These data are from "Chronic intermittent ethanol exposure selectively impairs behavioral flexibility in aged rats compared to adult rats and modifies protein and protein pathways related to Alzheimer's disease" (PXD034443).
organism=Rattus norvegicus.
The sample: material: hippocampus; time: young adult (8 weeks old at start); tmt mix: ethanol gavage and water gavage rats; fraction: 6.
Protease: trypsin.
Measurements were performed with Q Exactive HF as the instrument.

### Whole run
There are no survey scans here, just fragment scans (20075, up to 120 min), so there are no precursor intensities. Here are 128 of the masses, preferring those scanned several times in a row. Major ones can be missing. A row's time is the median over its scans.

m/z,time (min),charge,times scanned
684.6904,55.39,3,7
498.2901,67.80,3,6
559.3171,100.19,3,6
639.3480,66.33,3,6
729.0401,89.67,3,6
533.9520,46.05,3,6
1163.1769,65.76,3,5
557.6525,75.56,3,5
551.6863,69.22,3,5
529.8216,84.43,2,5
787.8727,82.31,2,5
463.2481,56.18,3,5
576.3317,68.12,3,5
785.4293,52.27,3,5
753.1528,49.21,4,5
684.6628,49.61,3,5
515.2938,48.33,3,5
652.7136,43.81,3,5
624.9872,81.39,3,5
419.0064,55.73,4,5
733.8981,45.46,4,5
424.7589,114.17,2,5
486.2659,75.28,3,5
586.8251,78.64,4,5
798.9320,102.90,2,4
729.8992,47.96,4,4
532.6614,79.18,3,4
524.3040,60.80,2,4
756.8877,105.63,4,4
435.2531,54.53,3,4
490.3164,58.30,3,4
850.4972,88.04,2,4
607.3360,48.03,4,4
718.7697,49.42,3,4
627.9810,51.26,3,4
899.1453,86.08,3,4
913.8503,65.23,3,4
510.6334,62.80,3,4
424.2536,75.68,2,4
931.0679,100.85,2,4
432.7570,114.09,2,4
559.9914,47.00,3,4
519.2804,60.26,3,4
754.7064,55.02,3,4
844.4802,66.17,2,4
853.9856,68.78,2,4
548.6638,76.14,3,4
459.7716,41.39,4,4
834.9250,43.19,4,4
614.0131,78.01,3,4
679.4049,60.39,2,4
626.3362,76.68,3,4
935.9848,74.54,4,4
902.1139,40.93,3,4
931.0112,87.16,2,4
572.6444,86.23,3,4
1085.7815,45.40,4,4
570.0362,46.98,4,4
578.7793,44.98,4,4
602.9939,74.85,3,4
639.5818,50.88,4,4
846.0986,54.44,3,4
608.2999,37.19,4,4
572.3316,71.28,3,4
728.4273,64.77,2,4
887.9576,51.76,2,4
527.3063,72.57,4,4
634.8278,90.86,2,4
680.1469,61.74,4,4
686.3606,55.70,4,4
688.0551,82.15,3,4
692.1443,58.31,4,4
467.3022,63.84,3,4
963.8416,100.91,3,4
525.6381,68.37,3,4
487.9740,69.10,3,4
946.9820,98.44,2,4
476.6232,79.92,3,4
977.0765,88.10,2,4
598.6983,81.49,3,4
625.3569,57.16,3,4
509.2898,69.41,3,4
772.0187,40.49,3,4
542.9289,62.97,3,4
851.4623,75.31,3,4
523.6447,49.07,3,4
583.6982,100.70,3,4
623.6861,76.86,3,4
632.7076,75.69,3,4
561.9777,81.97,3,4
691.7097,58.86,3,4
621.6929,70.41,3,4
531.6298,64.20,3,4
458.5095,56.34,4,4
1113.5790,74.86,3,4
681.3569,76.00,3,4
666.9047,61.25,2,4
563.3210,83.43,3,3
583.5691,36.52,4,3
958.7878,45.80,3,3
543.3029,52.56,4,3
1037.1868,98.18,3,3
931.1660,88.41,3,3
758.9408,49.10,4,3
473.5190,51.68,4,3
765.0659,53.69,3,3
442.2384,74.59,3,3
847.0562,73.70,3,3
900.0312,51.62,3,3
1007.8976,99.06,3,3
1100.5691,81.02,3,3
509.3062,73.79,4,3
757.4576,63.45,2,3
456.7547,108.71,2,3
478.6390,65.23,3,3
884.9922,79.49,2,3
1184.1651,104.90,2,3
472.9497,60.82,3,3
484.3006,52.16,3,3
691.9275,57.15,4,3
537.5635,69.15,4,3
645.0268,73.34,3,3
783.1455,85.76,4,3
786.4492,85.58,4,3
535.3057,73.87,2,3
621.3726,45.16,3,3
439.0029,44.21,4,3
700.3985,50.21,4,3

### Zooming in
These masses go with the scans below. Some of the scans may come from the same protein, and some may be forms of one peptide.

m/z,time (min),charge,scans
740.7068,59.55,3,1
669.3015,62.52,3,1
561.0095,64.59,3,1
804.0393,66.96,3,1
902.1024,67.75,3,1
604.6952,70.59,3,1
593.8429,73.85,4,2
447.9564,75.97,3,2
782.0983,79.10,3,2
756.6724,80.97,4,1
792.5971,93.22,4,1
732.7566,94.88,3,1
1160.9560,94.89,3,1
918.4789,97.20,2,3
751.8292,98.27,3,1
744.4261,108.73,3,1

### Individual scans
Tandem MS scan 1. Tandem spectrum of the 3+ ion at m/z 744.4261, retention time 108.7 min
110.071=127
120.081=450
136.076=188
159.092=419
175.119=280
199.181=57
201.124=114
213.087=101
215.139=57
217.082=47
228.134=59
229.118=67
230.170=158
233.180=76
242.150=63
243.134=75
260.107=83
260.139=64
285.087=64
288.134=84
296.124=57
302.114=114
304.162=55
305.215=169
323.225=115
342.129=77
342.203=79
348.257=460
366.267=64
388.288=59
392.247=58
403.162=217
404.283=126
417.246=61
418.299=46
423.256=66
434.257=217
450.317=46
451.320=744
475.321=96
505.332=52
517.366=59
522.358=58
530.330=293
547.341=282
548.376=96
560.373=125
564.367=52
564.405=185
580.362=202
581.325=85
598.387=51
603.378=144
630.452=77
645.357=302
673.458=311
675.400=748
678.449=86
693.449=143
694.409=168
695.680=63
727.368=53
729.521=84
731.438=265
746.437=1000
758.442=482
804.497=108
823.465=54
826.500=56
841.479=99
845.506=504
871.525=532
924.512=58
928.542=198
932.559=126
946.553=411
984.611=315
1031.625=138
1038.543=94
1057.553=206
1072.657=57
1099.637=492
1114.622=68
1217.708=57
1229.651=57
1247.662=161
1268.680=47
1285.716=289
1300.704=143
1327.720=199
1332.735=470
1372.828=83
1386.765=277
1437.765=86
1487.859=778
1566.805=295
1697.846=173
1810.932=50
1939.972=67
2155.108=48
Matches:
#1 [TMTpro]-ELQAVTWDILLDIIER (very strong, 99%)
Explained peaks:
ion	m/z
y1 +R	175.119
y2 +E	304.162
y3 +I	417.246
y4 +I	530.330
y5 +D	645.357
y6 +L	758.442
y7 +L	871.525
y8 +I	984.611
y9 +D	1099.637
y10 +W	1285.716
y11 +T	1386.765
b1 +[TMTpro]-E	434.257
b2 +L	547.341
b3 +Q	675.400
b4 +A	746.437
b5 +V	845.506
b6 +T	946.553
b8 +WD	1247.662
y10-NH3	1268.680
b6-H2O	928.542
b7-H2O	1114.622
b8-H2O	1229.651
VT internal	201.124
IE-CO internal	215.139
DI internal	229.118
LQ internal	242.150
IE internal	243.134
TW-CO internal	260.139
TW internal	288.134
WD internal	302.114
DIL internal	342.203
TWD internal	403.162
W immonium	159.092
whole tag	305.215

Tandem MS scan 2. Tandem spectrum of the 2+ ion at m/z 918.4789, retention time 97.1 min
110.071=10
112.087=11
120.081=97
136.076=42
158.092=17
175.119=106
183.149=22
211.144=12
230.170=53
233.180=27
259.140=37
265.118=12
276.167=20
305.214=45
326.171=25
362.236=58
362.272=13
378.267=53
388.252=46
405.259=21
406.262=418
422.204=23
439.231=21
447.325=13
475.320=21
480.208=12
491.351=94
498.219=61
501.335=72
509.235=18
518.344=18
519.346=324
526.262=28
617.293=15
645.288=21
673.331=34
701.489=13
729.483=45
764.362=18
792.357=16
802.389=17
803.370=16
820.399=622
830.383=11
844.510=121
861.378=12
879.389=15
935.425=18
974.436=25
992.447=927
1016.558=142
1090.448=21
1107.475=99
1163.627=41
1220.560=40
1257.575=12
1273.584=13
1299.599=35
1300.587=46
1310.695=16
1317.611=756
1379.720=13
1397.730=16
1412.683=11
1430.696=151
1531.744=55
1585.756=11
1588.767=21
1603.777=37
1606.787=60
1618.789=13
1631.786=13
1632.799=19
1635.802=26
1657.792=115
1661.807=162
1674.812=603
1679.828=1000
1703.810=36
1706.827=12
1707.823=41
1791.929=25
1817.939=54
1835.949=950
Matches:
#1 [TMTpro]-TIPIDGDFFSYTR (very strong, 99%)
Explained peaks:
ion	m/z
y1 +R	175.119
y2 +T	276.167
y3 +Y	439.231
y4 +S	526.262
y5 +F	673.331
y6 +F	820.399
y7 +D	935.425
y8 +G	992.447
y9 +D	1107.475
y10 +I	1220.560
y11 +P	1317.611
y12 +I	1430.696
b1 +[TMTpro]-T	406.262
b2 +I	519.346
b4 +PI	729.483
b5 +D	844.510
b7 +GD	1016.558
b8 +F	1163.627
b9 +F	1310.695
b10 +S	1397.730
y1-NH3	158.092
y2-NH3	259.140
y3-NH3	422.204
y4-NH3	509.235
y6-H2O	802.389
y6-NH3	803.370
y8-H2O	974.436
y9-NH3	1090.448
y11-H2O	1299.599
y11-NH3	1300.587
y12-H2O	1412.683
b2-H2O	501.335
b10-H2O	1379.720
a1	378.267
a2	491.351
a4	701.489
p	1835.949
IP-CO internal	183.149
IP internal	211.144
YT internal	265.118
PID internal	326.171
PIDGD internal	498.219
PIDGDF internal	645.288
R-NH3 immonium	112.087
F immonium	120.081
Y immonium	136.076
whole tag	305.214

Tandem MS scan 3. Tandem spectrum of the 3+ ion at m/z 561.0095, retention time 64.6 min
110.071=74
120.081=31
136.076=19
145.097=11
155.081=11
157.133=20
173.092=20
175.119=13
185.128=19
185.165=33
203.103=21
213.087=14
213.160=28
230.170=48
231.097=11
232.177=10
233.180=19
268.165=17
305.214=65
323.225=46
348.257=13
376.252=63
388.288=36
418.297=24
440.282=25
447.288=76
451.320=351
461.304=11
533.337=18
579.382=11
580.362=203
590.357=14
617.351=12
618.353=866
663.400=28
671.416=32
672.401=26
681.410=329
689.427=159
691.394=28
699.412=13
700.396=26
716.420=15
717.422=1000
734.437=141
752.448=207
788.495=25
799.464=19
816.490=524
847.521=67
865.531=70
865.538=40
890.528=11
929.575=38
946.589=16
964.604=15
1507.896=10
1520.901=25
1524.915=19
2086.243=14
Matches:
#1 [TMTpro]-AANGVVLATEK[TMTpro] (very strong, 99%)
Explained peaks:
ion	m/z
y1 +K[TMTpro]	451.320
y2 +E	580.362
y3 +T	681.410
y4 +A	752.448
y5 +L	865.531
y6 +V	964.604
b1 +[TMTpro]-A	376.252
b2 +A	447.288
b4 +NG	618.353
b5 +V	717.422
b6 +V	816.490
b7 +L	929.575
y3-H2O	663.400
y4-H2O	734.437
y5-H2O	847.521
y6-H2O	946.589
b5-H2O	699.412
b5-NH3	700.396
b6-NH3	799.464
a1	348.257
a3	533.337
a4	590.357
a5	689.427
a6	788.495
AT-CO internal	145.097
AT-H2O internal	155.081
LA-CO internal	157.133
AT internal	173.092
LA internal	185.128
VL-CO internal	185.165
TE-CO internal	203.103
TE-H2O internal	213.087
VL internal	213.160
TE internal	231.097
whole tag	305.214

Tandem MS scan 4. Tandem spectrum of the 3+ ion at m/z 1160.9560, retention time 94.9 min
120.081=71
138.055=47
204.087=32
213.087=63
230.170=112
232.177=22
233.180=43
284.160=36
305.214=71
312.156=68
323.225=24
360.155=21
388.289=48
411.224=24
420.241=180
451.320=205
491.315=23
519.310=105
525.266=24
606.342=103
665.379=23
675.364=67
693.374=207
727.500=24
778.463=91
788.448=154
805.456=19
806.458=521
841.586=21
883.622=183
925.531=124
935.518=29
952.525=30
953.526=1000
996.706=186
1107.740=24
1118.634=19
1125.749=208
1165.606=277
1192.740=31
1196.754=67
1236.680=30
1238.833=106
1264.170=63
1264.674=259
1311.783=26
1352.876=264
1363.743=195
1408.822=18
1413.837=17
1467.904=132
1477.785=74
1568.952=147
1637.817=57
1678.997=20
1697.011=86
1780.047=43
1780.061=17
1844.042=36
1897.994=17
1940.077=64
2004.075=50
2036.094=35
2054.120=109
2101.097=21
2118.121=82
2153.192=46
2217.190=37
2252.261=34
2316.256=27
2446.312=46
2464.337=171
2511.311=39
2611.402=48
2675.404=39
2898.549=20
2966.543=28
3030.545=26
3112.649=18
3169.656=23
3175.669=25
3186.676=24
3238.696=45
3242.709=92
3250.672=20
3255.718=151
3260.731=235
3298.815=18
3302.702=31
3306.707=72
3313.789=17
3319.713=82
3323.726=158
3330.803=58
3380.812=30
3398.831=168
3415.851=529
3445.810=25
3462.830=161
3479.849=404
Matches:
#1 [TMTpro]-DVSSLFPDVVNC[Carbamidomethyl]M[Oxidation]QTDNLELK[TMTpro]K[TMTpro] (very strong, 99%)
Explained peaks:
ion	m/z
y1 +K[TMTpro]	451.320
y2 +K[TMTpro]	883.622
y3 +L	996.706
y4 +E	1125.749
y5 +L	1238.833
y6 +N	1352.876
y7 +D	1467.904
y8 +T	1568.952
y9 +Q	1697.011
y10 +M[Oxidation]	1844.042
y11 +C[Carbamidomethyl]	2004.075
y12 +N	2118.121
y13 +V	2217.190
y14 +V	2316.256
y17 +FPD	2675.404
b1 +[TMTpro]-D	420.241
b2 +V	519.310
b3 +S	606.342
b4 +S	693.374
b5 +L	806.458
b6 +F	953.526
b8 +PD	1165.606
b9 +V	1264.674
b10 +V	1363.743
b11 +N	1477.785
b12 +C[Carbamidomethyl]	1637.817
b21	3030.545
y4-H2O	1107.740
y9-H2O	1678.997
y10-CH4SO	1780.047
y11-CH4SO	1940.077
y12-CH4SO	2054.120
y12-NH3	2101.097
y13-CH4SO	2153.192
y14-CH4SO	2252.261
y16-CH4SO	2464.337
y16-NH3	2511.311
y17-CH4SO	2611.402
y20-CH4SO	2898.549
b4-H2O	675.364
b5-H2O	788.448
b6-H2O	935.518
b21-CH4SO	2966.543
a2	491.315
a4	665.379
a5	778.463
a6	925.531
a9	1236.680
PD internal	213.087
PDV internal	312.156
FPD internal	360.155
PDVV internal	411.224
PDVVN internal	525.266
F immonium	120.081
whole tag	305.214

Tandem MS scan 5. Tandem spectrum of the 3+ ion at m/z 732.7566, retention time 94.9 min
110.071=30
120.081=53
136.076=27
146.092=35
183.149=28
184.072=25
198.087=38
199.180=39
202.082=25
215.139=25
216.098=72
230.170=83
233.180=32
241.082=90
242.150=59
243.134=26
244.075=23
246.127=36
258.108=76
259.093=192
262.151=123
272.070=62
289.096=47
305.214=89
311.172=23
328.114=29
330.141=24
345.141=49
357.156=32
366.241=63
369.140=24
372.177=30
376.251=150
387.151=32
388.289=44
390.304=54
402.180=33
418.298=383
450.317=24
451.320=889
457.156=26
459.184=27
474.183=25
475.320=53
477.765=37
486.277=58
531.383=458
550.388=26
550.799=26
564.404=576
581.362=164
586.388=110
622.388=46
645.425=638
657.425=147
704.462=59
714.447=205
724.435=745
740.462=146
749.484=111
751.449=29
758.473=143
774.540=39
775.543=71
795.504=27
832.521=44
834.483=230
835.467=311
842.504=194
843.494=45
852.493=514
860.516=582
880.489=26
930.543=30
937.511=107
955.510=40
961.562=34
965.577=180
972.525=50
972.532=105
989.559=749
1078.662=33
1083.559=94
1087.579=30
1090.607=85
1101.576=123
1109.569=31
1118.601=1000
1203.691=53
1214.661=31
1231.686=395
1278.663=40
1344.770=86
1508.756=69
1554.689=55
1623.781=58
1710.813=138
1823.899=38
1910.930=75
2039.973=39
Matches:
#1 [TMTpro]-LINSQEELIQC[Carbamidomethyl]LK[TMTpro] (very strong, 99%)
Explained peaks:
ion	m/z
y1 +K[TMTpro]	451.320
y2 +L	564.404
y3 +C[Carbamidomethyl]	724.435
y4 +Q	852.493
y5 +I	965.577
y6 +L	1078.662
b1 +[TMTpro]-L	418.298
b2 +I	531.383
b3 +N	645.425
b5 +SQ	860.516
b6 +E	989.559
b7 +E	1118.601
b8 +L	1231.686
b9 +I	1344.770
y4-H2O	834.483
y4-NH3	835.467
b4-H2O	714.447
b5-H2O	842.504
b5-NH3	843.494
b6-NH3	972.532
b7-NH3	1101.576
b8-NH3	1214.661
a1	390.304
a5	832.521
a6	961.562
a7	1090.607
a8	1203.691
NS-H2O internal	184.072
SQ-H2O internal	198.087
NS internal	202.082
EL-CO internal	215.139
SQ internal	216.098
EE-H2O internal	241.082
IQ internal	242.150
EL internal	243.134
QE internal	258.108
EE internal	259.093
QC[Carbamidomethyl] internal	289.096
NSQ internal	330.141
SQE internal	345.141
QEE-H2O internal	369.140
EEL internal	372.177
QEE internal	387.151
IQC[Carbamidomethyl] internal	402.180
NSQE internal	459.184
SQEE internal	474.183
whole tag	305.214

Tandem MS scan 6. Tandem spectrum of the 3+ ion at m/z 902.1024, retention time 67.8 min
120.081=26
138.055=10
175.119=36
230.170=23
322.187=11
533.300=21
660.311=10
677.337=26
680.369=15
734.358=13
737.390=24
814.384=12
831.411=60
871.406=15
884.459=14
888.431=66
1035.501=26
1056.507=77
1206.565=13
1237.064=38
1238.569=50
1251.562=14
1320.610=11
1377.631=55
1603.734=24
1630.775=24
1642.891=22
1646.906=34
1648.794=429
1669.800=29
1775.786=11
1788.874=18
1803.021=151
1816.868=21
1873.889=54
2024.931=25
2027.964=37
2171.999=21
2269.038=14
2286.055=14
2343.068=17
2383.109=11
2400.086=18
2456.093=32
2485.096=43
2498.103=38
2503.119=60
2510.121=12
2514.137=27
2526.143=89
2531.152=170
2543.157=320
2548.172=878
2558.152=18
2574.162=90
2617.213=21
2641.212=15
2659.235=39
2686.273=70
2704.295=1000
Matches:
#1 [TMTpro]-GGNFGFGDSR[Dimethyl]GGGGNFGPGPGSNFR (strong, 85%)
Explained peaks:
ion	m/z
y1 +R	175.119
y2 +F	322.187
y6	677.337
y7 +G	734.358
y8 +P	831.411
y9 +G	888.431
y10 +F	1035.501
y12 +GN	1206.565
y14 +GG	1320.610
y15 +G	1377.631
y17 +SR[Dimethyl]	1648.794
y21	2024.931
y22 +F	2171.999
y23 +N	2286.055
y24 +G	2343.068
b3 +[TMTpro]-GGN	533.300
b4 +F	680.369
b5 +G	737.390
b6 +F	884.459
b8 +GD	1056.507
b15	1669.800
b16 +F	1816.868
b17 +G	1873.889
b19 +PG	2027.964
b23	2383.109
y6-NH3	660.311
y8-NH3	814.384
y9-NH3	871.406
y17-H2O	1630.775
a16	1788.874
p	2704.295
F immonium	120.081

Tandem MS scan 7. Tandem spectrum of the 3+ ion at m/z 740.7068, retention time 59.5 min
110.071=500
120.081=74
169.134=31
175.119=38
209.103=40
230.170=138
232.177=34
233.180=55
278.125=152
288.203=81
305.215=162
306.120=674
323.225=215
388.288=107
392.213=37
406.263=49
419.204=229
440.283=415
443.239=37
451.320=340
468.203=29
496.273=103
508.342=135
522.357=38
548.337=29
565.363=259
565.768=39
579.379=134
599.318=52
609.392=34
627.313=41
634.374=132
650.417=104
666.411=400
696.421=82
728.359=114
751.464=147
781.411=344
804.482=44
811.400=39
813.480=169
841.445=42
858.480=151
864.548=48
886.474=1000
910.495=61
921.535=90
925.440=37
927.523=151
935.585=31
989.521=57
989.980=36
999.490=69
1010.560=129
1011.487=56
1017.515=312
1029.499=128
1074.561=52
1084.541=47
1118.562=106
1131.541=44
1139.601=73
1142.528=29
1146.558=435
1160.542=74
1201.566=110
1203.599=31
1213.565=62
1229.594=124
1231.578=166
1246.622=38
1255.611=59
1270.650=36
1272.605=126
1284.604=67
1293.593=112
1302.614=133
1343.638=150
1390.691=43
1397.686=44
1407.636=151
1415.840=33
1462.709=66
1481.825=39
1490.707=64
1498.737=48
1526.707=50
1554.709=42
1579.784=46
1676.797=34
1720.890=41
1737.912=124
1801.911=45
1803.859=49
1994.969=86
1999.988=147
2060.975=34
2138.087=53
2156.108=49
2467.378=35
Matches:
#1 [TMTpro]-Q[Ammonia-loss]GHIYMEM[Oxidation]NFTNK[TMTpro] (moderate, 70%)
Explained peaks:
ion	m/z
y1 +K[TMTpro]	451.320
y2 +N	565.363
y3 +T	666.411
y4 +F	813.480
y5 +N	927.523
y6 +M[Oxidation]	1074.561
y7 +E	1203.599
b5	886.474
b6 +M	1017.515
b7 +E	1146.558
b8 +M[Oxidation]	1293.593
b9 +N	1407.636
b10 +F	1554.709
y2-NH3	548.337
y5-NH3	910.495
y6-CH4SO	1010.560
y7-CH4SO	1139.601
y8-CH4SO	1270.650
b8-CH4SO	1229.594
b9-CH4SO	1343.638
b10-CH4SO	1490.707
a5	858.480
a6	989.521
a7	1118.562
a10	1526.707
H immonium	110.071
F immonium	120.081
whole tag	305.215

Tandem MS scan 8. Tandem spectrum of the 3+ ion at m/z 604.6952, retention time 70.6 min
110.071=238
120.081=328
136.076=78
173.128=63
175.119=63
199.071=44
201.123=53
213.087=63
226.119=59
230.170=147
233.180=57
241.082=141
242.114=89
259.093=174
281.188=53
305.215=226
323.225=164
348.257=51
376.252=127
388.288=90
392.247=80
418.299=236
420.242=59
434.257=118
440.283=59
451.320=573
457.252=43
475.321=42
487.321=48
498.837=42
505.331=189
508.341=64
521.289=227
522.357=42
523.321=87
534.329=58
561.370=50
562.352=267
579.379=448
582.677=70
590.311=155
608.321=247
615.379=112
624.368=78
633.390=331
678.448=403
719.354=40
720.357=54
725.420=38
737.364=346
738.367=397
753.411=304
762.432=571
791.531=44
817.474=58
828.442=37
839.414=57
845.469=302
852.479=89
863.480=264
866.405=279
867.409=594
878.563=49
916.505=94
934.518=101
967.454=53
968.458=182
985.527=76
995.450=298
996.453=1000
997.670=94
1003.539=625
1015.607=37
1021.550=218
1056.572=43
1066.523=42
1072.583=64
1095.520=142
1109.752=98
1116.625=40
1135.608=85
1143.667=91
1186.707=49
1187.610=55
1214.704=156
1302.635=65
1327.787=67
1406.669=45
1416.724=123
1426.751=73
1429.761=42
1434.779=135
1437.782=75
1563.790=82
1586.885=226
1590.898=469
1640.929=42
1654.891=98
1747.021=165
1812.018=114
Matches:
#1 [TMTpro]-LSQETASIVQK[TMTpro] (very strong, 99%)
Explained peaks:
ion	m/z
y1 +K[TMTpro]	451.320
y2 +Q	579.379
y3 +V	678.448
y4 +I	791.531
y5 +S	878.563
b1 +[TMTpro]-L	418.299
b2 +S	505.331
b3 +Q	633.390
b4 +E	762.432
b5 +T	863.480
b6 +A	934.518
b7 +S	1021.550
y2-H2O	561.370
y2-NH3	562.352
b2-H2O	487.321
b3-H2O	615.379
b5-H2O	845.469
b6-H2O	916.505
b7-H2O	1003.539
b8-H2O	1116.625
whole tag	305.215

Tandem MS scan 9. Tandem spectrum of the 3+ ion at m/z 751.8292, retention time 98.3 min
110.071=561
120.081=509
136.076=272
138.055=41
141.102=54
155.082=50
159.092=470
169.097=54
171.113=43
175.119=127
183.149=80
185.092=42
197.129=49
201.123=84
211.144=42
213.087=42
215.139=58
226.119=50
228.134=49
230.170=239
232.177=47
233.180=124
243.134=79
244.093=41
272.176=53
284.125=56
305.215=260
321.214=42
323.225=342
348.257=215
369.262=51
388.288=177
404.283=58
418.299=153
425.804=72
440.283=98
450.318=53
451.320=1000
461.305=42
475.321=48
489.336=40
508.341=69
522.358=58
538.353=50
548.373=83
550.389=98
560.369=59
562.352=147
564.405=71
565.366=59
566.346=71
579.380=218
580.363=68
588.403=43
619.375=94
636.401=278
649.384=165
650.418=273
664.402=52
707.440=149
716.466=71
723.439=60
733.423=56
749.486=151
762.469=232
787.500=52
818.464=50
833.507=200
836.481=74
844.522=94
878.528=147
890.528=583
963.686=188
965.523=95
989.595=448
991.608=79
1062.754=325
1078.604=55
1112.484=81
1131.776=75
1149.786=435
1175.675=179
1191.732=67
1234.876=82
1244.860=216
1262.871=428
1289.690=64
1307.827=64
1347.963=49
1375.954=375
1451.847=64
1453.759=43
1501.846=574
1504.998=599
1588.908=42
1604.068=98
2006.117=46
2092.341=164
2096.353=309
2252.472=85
Matches:
#1 [TMTpro]-K[TMTpro]ILVSLIEVAQK[TMTpro] (very strong, 99%)
Explained peaks:
ion	m/z
y1 +K[TMTpro]	451.320
y2 +Q	579.380
y3 +A	650.418
y4 +V	749.486
y5 +E	878.528
y6 +I	991.608
y8 +SL	1191.732
b1++ +[TMTpro]-K[TMTpro]	369.262
b2++ +I	425.804
b3 +L	963.686
b4 +V	1062.754
b5 +S	1149.786
b6 +L	1262.871
b7 +I	1375.954
b8 +E	1504.998
b9 +V	1604.068
y2-NH3	562.352
b5-H2O	1131.776
b6-H2O	1244.860
a6	1234.876
a7	1347.963
whole tag	305.215

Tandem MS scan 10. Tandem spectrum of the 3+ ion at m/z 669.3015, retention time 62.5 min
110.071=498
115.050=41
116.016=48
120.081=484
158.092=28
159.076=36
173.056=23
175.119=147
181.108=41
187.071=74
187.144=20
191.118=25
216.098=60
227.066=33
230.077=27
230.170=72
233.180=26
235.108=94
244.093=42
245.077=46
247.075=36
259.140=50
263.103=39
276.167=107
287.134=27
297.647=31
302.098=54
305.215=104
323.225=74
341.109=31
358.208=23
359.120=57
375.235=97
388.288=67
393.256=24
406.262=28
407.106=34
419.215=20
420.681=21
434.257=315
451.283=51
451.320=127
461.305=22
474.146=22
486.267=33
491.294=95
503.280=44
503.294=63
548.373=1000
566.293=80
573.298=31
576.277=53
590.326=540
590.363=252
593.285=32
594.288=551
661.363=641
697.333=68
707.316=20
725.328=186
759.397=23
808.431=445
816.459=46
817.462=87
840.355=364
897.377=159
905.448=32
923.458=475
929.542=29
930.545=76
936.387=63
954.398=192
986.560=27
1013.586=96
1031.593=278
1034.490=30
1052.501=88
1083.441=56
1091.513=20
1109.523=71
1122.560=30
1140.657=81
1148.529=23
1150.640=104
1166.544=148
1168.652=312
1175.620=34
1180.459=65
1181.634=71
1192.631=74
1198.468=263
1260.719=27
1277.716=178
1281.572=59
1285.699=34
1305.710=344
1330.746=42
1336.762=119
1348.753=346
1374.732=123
Matches:
#1 [TMTpro]-EC[Carbamidomethyl]MN[Deamidated]GGEDFASQVTR (very strong, 99%)
Explained peaks:
ion	m/z
y1 +R	175.119
y2 +T	276.167
y3 +V	375.235
y4 +Q	503.294
y5 +S	590.326
y6 +A	661.363
y7 +F	808.431
y8 +D	923.458
y9 +E	1052.501
y10 +G	1109.523
y11 +G	1166.544
y12 +N[Deamidated]	1281.572
b1 +[TMTpro]-E	434.257
b2 +C[Carbamidomethyl]	594.288
b3 +M	725.328
b4 +N[Deamidated]	840.355
b5 +G	897.377
b6 +G	954.398
b7 +E	1083.441
b8 +D	1198.468
y1-NH3	158.092
y2-NH3	259.140
y3-NH3	358.208
y4-NH3	486.267
y5-NH3	573.298
y8-H2O	905.448
y9-H2O	1034.490
y10-H2O	1091.513
y11-H2O	1148.529
b2-H2O	576.277
b3-H2O	707.316
b6-H2O	936.387
b8-H2O	1180.459
a1	406.262
a2	566.293
a3	697.333
GG internal	115.050
AS internal	159.076
N[Deamidated]G internal	173.056
GE internal	187.071
SQ internal	216.098
ED-H2O internal	227.066
N[Deamidated]GG internal	230.077
DF-CO internal	235.108
GGE internal	244.093
ED internal	245.077
MN[Deamidated] internal	247.075
DF internal	263.103
ASQ internal	287.134
GED internal	302.098
N[Deamidated]GGE internal	359.120
C[Carbamidomethyl]MN[Deamidated] internal	407.106
F immonium	120.081
whole tag	305.215

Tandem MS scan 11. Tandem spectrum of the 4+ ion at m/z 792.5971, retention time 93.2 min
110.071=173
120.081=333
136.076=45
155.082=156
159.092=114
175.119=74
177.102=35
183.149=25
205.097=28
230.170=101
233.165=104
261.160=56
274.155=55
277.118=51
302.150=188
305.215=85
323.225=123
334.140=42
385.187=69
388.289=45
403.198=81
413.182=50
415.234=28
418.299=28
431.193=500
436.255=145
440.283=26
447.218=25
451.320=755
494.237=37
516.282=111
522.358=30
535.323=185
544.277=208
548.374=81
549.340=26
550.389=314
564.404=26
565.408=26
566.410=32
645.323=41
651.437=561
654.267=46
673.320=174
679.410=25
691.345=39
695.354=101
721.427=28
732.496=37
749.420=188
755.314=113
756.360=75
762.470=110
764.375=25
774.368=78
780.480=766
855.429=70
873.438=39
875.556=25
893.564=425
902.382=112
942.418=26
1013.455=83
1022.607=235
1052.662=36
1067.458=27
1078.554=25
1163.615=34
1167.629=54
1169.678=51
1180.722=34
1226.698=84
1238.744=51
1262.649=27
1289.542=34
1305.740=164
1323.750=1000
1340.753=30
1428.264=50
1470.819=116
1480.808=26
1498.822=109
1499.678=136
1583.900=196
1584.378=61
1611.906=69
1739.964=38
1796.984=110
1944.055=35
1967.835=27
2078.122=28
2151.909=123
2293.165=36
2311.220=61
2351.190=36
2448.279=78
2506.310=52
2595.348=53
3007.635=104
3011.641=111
Matches:
#1 [TMTpro]-MVC[Carbamidomethyl]C[Carbamidomethyl]SAWSEDHPIC[Carbamidomethyl]NLFTC[Carbamidomethyl]GFDR via the M+1 peak (very strong, 98%)
Explained peaks:
ion	m/z
y1 +R	175.119
y4 +GFD	494.237
y5 +C[Carbamidomethyl]	654.267
y6 +T	755.314
y7 +F	902.382
y10 +C[Carbamidomethyl]NL	1289.542
y12 +PI	1499.678
y16	1967.835
b1 +[TMTpro]-M	436.255
b2 +V	535.323
b3 +C[Carbamidomethyl]	695.354
b5 +C[Carbamidomethyl]S	942.418
b6 +A	1013.455
b15	2151.909
b15-H2O++	1067.458
H immonium	110.071
F immonium	120.081
W immonium	159.092
whole tag	305.215

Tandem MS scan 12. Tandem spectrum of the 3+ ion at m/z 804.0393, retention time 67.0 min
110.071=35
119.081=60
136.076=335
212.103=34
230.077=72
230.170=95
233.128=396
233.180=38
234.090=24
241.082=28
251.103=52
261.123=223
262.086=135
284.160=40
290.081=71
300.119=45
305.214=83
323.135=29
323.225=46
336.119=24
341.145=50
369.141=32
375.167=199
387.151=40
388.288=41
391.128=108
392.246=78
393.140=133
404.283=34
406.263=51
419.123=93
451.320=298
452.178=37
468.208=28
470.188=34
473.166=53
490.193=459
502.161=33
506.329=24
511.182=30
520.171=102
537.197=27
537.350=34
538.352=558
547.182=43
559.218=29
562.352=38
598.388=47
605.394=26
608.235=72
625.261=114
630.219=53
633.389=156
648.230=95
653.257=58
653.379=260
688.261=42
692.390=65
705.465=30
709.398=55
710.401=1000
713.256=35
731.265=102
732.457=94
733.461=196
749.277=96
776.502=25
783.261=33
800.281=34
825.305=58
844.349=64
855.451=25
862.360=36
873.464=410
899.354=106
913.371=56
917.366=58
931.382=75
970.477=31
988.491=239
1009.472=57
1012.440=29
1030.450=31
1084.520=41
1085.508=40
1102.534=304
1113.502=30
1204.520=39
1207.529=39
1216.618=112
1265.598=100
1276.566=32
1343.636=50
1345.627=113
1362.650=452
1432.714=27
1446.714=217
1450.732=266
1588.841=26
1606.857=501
Matches:
#1 TC[Carbamidomethyl]EEQTLSVPYNDYGDSK[TMTpro] (very strong, 99%)
Explained peaks:
ion	m/z
y1 +K[TMTpro]	451.320
y2 +S	538.352
y3 +D	653.379
y4 +G	710.401
y5 +Y	873.464
y6 +D	988.491
y7 +N	1102.534
y8 +Y	1265.598
y9 +P	1362.650
b2 +TC[Carbamidomethyl]	262.086
b3 +E	391.128
b4 +E	520.171
b5 +Q	648.230
b6 +T	749.277
b7 +L	862.360
y4-H2O	692.390
y5-H2O	855.451
y6-H2O	970.477
y7-H2O	1084.520
y7-NH3	1085.508
y9-NH3	1345.627
b4-H2O	502.161
b5-H2O	630.219
b6-H2O	731.265
b7-H2O	844.349
b8-H2O	931.382
b9-H2O	1030.450
a2	234.090
ND internal	230.077
PY-CO internal	233.128
PY internal	261.123
SVP internal	284.160
C[Carbamidomethyl]E internal	290.081
DYG internal	336.119
EEQ-H2O internal	369.141
PYN internal	375.167
EEQ internal	387.151
YND internal	393.140
C[Carbamidomethyl]EE internal	419.123
PYND internal	490.193
C[Carbamidomethyl]EEQ internal	547.182
PYNDY internal	653.257
Y immonium	136.076
whole tag	305.214

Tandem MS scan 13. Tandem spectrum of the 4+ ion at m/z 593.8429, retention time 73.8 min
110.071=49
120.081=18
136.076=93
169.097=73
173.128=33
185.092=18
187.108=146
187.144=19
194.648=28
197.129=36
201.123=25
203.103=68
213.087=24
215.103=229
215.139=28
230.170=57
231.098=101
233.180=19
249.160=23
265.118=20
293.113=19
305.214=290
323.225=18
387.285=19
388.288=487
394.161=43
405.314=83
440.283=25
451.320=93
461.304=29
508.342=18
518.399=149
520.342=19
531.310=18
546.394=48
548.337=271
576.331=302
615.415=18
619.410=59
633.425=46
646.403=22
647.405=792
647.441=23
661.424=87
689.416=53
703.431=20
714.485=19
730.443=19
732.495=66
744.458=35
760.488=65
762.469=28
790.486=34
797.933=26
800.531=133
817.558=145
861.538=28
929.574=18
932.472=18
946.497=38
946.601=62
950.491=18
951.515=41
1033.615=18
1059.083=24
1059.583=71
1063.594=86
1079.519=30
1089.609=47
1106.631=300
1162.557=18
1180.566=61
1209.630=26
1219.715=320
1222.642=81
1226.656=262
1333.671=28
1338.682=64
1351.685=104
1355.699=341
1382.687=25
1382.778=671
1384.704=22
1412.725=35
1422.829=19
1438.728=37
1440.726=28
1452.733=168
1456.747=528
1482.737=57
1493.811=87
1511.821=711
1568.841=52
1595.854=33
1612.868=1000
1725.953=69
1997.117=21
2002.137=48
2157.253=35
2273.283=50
Matches:
#1 VDK[TMTpro]ITEYLC[Carbamidomethyl]EPLRK[TMTpro] (very strong, 99%)
Explained peaks:
ion	m/z
y1 +K[TMTpro]	451.320
y4 +PLR	817.558
y5 +E	946.601
y6 +C[Carbamidomethyl]	1106.631
y7 +L	1219.715
y8 +Y	1382.778
y9 +E	1511.821
y10 +T	1612.868
y11 +I	1725.953
y13 +DK[TMTpro]	2273.283
b2 +VD	215.103
b3 +K[TMTpro]	647.405
b4 +I	760.488
b5 +T	861.538
y4-NH3	800.531
y5-NH3	929.574
y6-NH3	1089.609
y9-H2O	1493.811
y10-NH3	1595.854
y10-H2O++	797.933
a2	187.108
a3	619.410
a4	732.495
IT-CO internal	187.144
IT-H2O internal	197.129
TE-CO internal	203.103
TE-H2O internal	213.087
IT internal	215.139
TE internal	231.098
EY-CO internal	265.118
EY internal	293.113
TEY internal	394.161
K[TMTpro]I-CO internal	518.399
DK[TMTpro]-CO internal	520.342
K[TMTpro]I internal	546.394
DK[TMTpro] internal	548.337
K[TMTpro]IT internal	647.441
DK[TMTpro]I internal	661.424
DK[TMTpro]IT internal	762.469
Y immonium	136.076
whole tag	305.214

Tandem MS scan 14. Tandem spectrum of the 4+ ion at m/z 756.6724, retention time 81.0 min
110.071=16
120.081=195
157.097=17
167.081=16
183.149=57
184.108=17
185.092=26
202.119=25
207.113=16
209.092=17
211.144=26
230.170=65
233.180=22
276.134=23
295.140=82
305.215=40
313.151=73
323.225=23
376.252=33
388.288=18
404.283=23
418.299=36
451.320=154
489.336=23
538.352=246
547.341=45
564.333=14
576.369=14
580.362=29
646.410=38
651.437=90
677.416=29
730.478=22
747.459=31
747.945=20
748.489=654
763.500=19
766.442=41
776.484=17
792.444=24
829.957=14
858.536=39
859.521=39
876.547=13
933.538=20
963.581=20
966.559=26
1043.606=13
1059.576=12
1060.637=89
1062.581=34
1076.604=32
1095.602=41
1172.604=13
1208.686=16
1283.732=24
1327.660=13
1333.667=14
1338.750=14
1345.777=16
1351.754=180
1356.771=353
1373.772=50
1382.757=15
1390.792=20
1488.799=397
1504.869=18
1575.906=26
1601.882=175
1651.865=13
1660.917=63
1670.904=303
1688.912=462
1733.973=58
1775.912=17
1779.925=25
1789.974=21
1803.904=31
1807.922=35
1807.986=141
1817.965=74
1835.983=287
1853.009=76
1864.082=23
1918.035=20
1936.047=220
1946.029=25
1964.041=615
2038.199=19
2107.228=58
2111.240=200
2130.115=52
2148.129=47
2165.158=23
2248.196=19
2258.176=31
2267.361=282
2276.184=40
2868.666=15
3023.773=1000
Matches:
#1 [TMTpro]-AISSEGARPTVDLSFQPSQPLSK[TMTpro] (very strong, 99%)
Explained peaks:
ion	m/z
y1 +K[TMTpro]	451.320
y2 +S	538.352
y3 +L	651.437
y4 +P	748.489
y5 +Q	876.547
y6 +S	963.581
y7 +P	1060.637
b1 +[TMTpro]-A	376.252
b2 +I	489.336
b3 +S	576.369
b5 +SE	792.444
b8 +GAR	1076.604
b11 +PTV	1373.772
b12 +D	1488.799
b13 +L	1601.882
b14 +S	1688.912
b15 +F	1835.983
b16 +Q	1964.041
b18 +PS	2148.129
b19 +Q	2276.184
y4-H2O	730.478
y5-H2O	858.536
y5-NH3	859.521
y7-NH3	1043.606
b8-NH3	1059.576
b14-H2O	1670.904
b15-H2O	1817.965
b16-H2O	1946.029
b18-H2O	2130.115
b19-H2O	2258.176
a11	1345.777
a14	1660.917
a15	1807.986
a16	1936.047
a19	2248.196
PS-CO internal	157.097
PS-H2O internal	167.081
PL-CO internal	183.149
PS internal	185.092
PL internal	211.144
FQ internal	276.134
QPS-H2O internal	295.140
QPS internal	313.151
F immonium	120.081
whole tag	305.215

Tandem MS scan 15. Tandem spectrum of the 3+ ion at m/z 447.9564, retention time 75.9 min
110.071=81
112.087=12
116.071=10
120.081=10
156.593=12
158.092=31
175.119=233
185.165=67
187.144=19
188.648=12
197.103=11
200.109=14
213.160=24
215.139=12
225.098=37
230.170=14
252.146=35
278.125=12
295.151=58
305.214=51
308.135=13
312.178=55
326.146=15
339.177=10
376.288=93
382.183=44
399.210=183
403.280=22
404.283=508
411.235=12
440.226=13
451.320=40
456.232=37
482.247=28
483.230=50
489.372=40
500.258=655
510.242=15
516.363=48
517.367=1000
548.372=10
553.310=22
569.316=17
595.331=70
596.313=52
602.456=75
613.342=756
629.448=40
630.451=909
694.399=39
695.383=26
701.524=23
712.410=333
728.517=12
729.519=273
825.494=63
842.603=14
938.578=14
Matches:
#1 [TMTpro]-VLLVLTSHR (very strong, 99%)
Explained peaks:
ion	m/z
y1 +R	175.119
y2 +H	312.178
y2++	156.593
y3 +S	399.210
y3++	200.109
y4 +T	500.258
y5 +L	613.342
y6 +V	712.410
y7 +L	825.494
y8 +L	938.578
b1 +[TMTpro]-V	404.283
b2 +L	517.367
b3 +L	630.451
b4 +V	729.519
b5 +L	842.603
y1-NH3	158.092
y2-NH3	295.151
y3-NH3	382.183
y4-H2O	482.247
y4-NH3	483.230
y5-H2O	595.331
y5-NH3	596.313
y6-H2O	694.399
y6-NH3	695.383
a1	376.288
a2	489.372
a3	602.456
a4	701.524
LV-CO internal	185.165
LT-CO internal	187.144
SH-CO internal	197.103
LV internal	213.160
LT internal	215.139
SH internal	225.098
TSH-H2O internal	308.135
TSH internal	326.146
H immonium	110.071
R-NH3 immonium	112.087
whole tag	305.214

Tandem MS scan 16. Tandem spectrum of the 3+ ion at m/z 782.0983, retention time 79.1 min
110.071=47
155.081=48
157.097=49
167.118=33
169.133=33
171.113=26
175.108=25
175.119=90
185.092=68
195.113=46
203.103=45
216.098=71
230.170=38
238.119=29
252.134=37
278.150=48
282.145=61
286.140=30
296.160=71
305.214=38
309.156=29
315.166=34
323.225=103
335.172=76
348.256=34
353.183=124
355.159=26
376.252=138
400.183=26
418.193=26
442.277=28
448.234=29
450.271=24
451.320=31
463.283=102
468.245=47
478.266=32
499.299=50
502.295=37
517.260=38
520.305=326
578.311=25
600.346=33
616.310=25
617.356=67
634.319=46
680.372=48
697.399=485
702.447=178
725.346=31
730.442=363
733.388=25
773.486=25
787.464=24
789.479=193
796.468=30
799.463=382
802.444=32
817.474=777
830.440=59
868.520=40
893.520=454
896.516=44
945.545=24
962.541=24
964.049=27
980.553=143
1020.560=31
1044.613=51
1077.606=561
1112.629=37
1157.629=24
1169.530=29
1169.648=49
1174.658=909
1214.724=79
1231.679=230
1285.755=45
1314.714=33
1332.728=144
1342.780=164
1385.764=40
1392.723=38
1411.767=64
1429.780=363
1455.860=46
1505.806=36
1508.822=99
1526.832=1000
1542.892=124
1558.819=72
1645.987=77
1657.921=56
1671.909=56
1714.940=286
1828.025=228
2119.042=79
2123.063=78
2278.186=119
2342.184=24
Matches:
#1 [TMTpro]-ASGPLSPPTGPPSPVPTGPAVR via the M+1 peak (strong, 90%)
Explained peaks:
ion	m/z
y1 +R	175.119
y4 +PAV	442.277
y5 +G	499.299
y6 +T	600.346
y7 +P	697.399
y8 +V	796.468
y9 +P	893.520
y10 +S	980.553
y11 +P	1077.606
y12 +P	1174.658
y13 +G	1231.679
y14 +T	1332.728
y15 +P	1429.780
y16 +P	1526.832
b1 +[TMTpro]-A	376.252
b2 +S	463.283
b3 +G	520.305
b4 +P	617.356
b5 +L	730.442
b6 +S	817.474
b9 +PPT	1112.629
b10 +G	1169.648
y7-NH3	680.372
y10-H2O	962.541
y12-NH3	1157.629
y14-H2O	1314.714
y15-H2O	1411.767
y16-H2O	1508.822
b3-H2O	502.295
b6-H2O	799.463
b7-H2O	896.516
a1	348.256
a5	702.447
a6	789.479
GP internal	155.081
SP-CO internal	157.097
PP-CO internal	167.118
AV internal	171.113
SP internal	185.092
PP internal	195.113
GPP internal	252.134
PPT-H2O internal	278.150
SPP internal	282.145
PPT internal	296.160
PPTG internal	353.183
PPSPV internal	478.266
whole tag	305.214

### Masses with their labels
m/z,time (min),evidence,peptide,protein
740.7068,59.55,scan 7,[TMTpro]-Q[Ammonia-loss]GHIYMEM[Oxidation]NFTNK[TMTpro] (uncertain),"Ap2b1, if the peptide is right"
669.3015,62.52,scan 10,[TMTpro]-EC[Carbamidomethyl]MN[Deamidated]GGEDFASQVTR,Astn1
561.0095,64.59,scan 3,[TMTpro]-AANGVVLATEK[TMTpro],Psma2
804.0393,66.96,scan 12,TC[Carbamidomethyl]EEQTLSVPYNDYGDSK[TMTpro],Astn1
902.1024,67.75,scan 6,[TMTpro]-GGNFGFGDSR[Dimethyl]GGGGNFGPGPGSNFR,Hnrnpa2b1
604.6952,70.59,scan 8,[TMTpro]-LSQETASIVQK[TMTpro],Macf1
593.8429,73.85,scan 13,VDK[TMTpro]ITEYLC[Carbamidomethyl]EPLRK[TMTpro],Ap2b1 (or a close relative)
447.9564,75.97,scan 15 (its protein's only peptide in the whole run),[TMTpro]-VLLVLTSHR,Wdr54 (rests on one peptide)
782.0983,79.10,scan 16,[TMTpro]-ASGPLSPPTGPPSPVPTGPAVR via the M+1 peak,Tsc2
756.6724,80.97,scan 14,[TMTpro]-AISSEGARPTVDLSFQPSQPLSK[TMTpro],Tsc2
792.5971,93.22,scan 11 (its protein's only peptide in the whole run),[TMTpro]-MVC[Carbamidomethyl]C[Carbamidomethyl]SAWSEDHPIC[Carbamidomethyl]NLFTC[Carbamidomethyl]GFDR via the M+1 peak,Wdr37 (rests on one peptide)
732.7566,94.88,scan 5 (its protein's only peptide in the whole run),[TMTpro]-LINSQEELIQC[Carbamidomethyl]LK[TMTpro],Kif21b (rests on one peptide)
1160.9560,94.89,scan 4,[TMTpro]-DVSSLFPDVVNC[Carbamidomethyl]M[Oxidation]QTDNLELK[TMTpro]K[TMTpro],Ap2b1
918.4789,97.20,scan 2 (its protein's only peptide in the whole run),[TMTpro]-TIPIDGDFFSYTR,Aldh2 (rests on one peptide)
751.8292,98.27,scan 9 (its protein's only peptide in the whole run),[TMTpro]-K[TMTpro]ILVSLIEVAQK[TMTpro],Ubac1 (rests on one peptide)
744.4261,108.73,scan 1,[TMTpro]-ELQAVTWDILLDIIER,Tsc2

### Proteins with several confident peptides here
- Scans 1, 14 and 16: 3 peptides of Tuberin (Tsc2, P49816). These scans cover residues 352-367, 659-680 and 1364-1386 of its 1809 residues.
- Scans 4 and 13: 2 peptides of AP-2 complex subunit beta (Ap2b1, P62944). These scans cover residues 46-67 and 115-128 of its 937 residues. 1 of the peptides could also come from a close relative. Scan 7 may belong here too.
- Scans 10 and 12: 2 peptides of RCG46046 (Astn1, A6ID38). These scans cover residues 256-270 and 1283-1300 of its 1302 residues.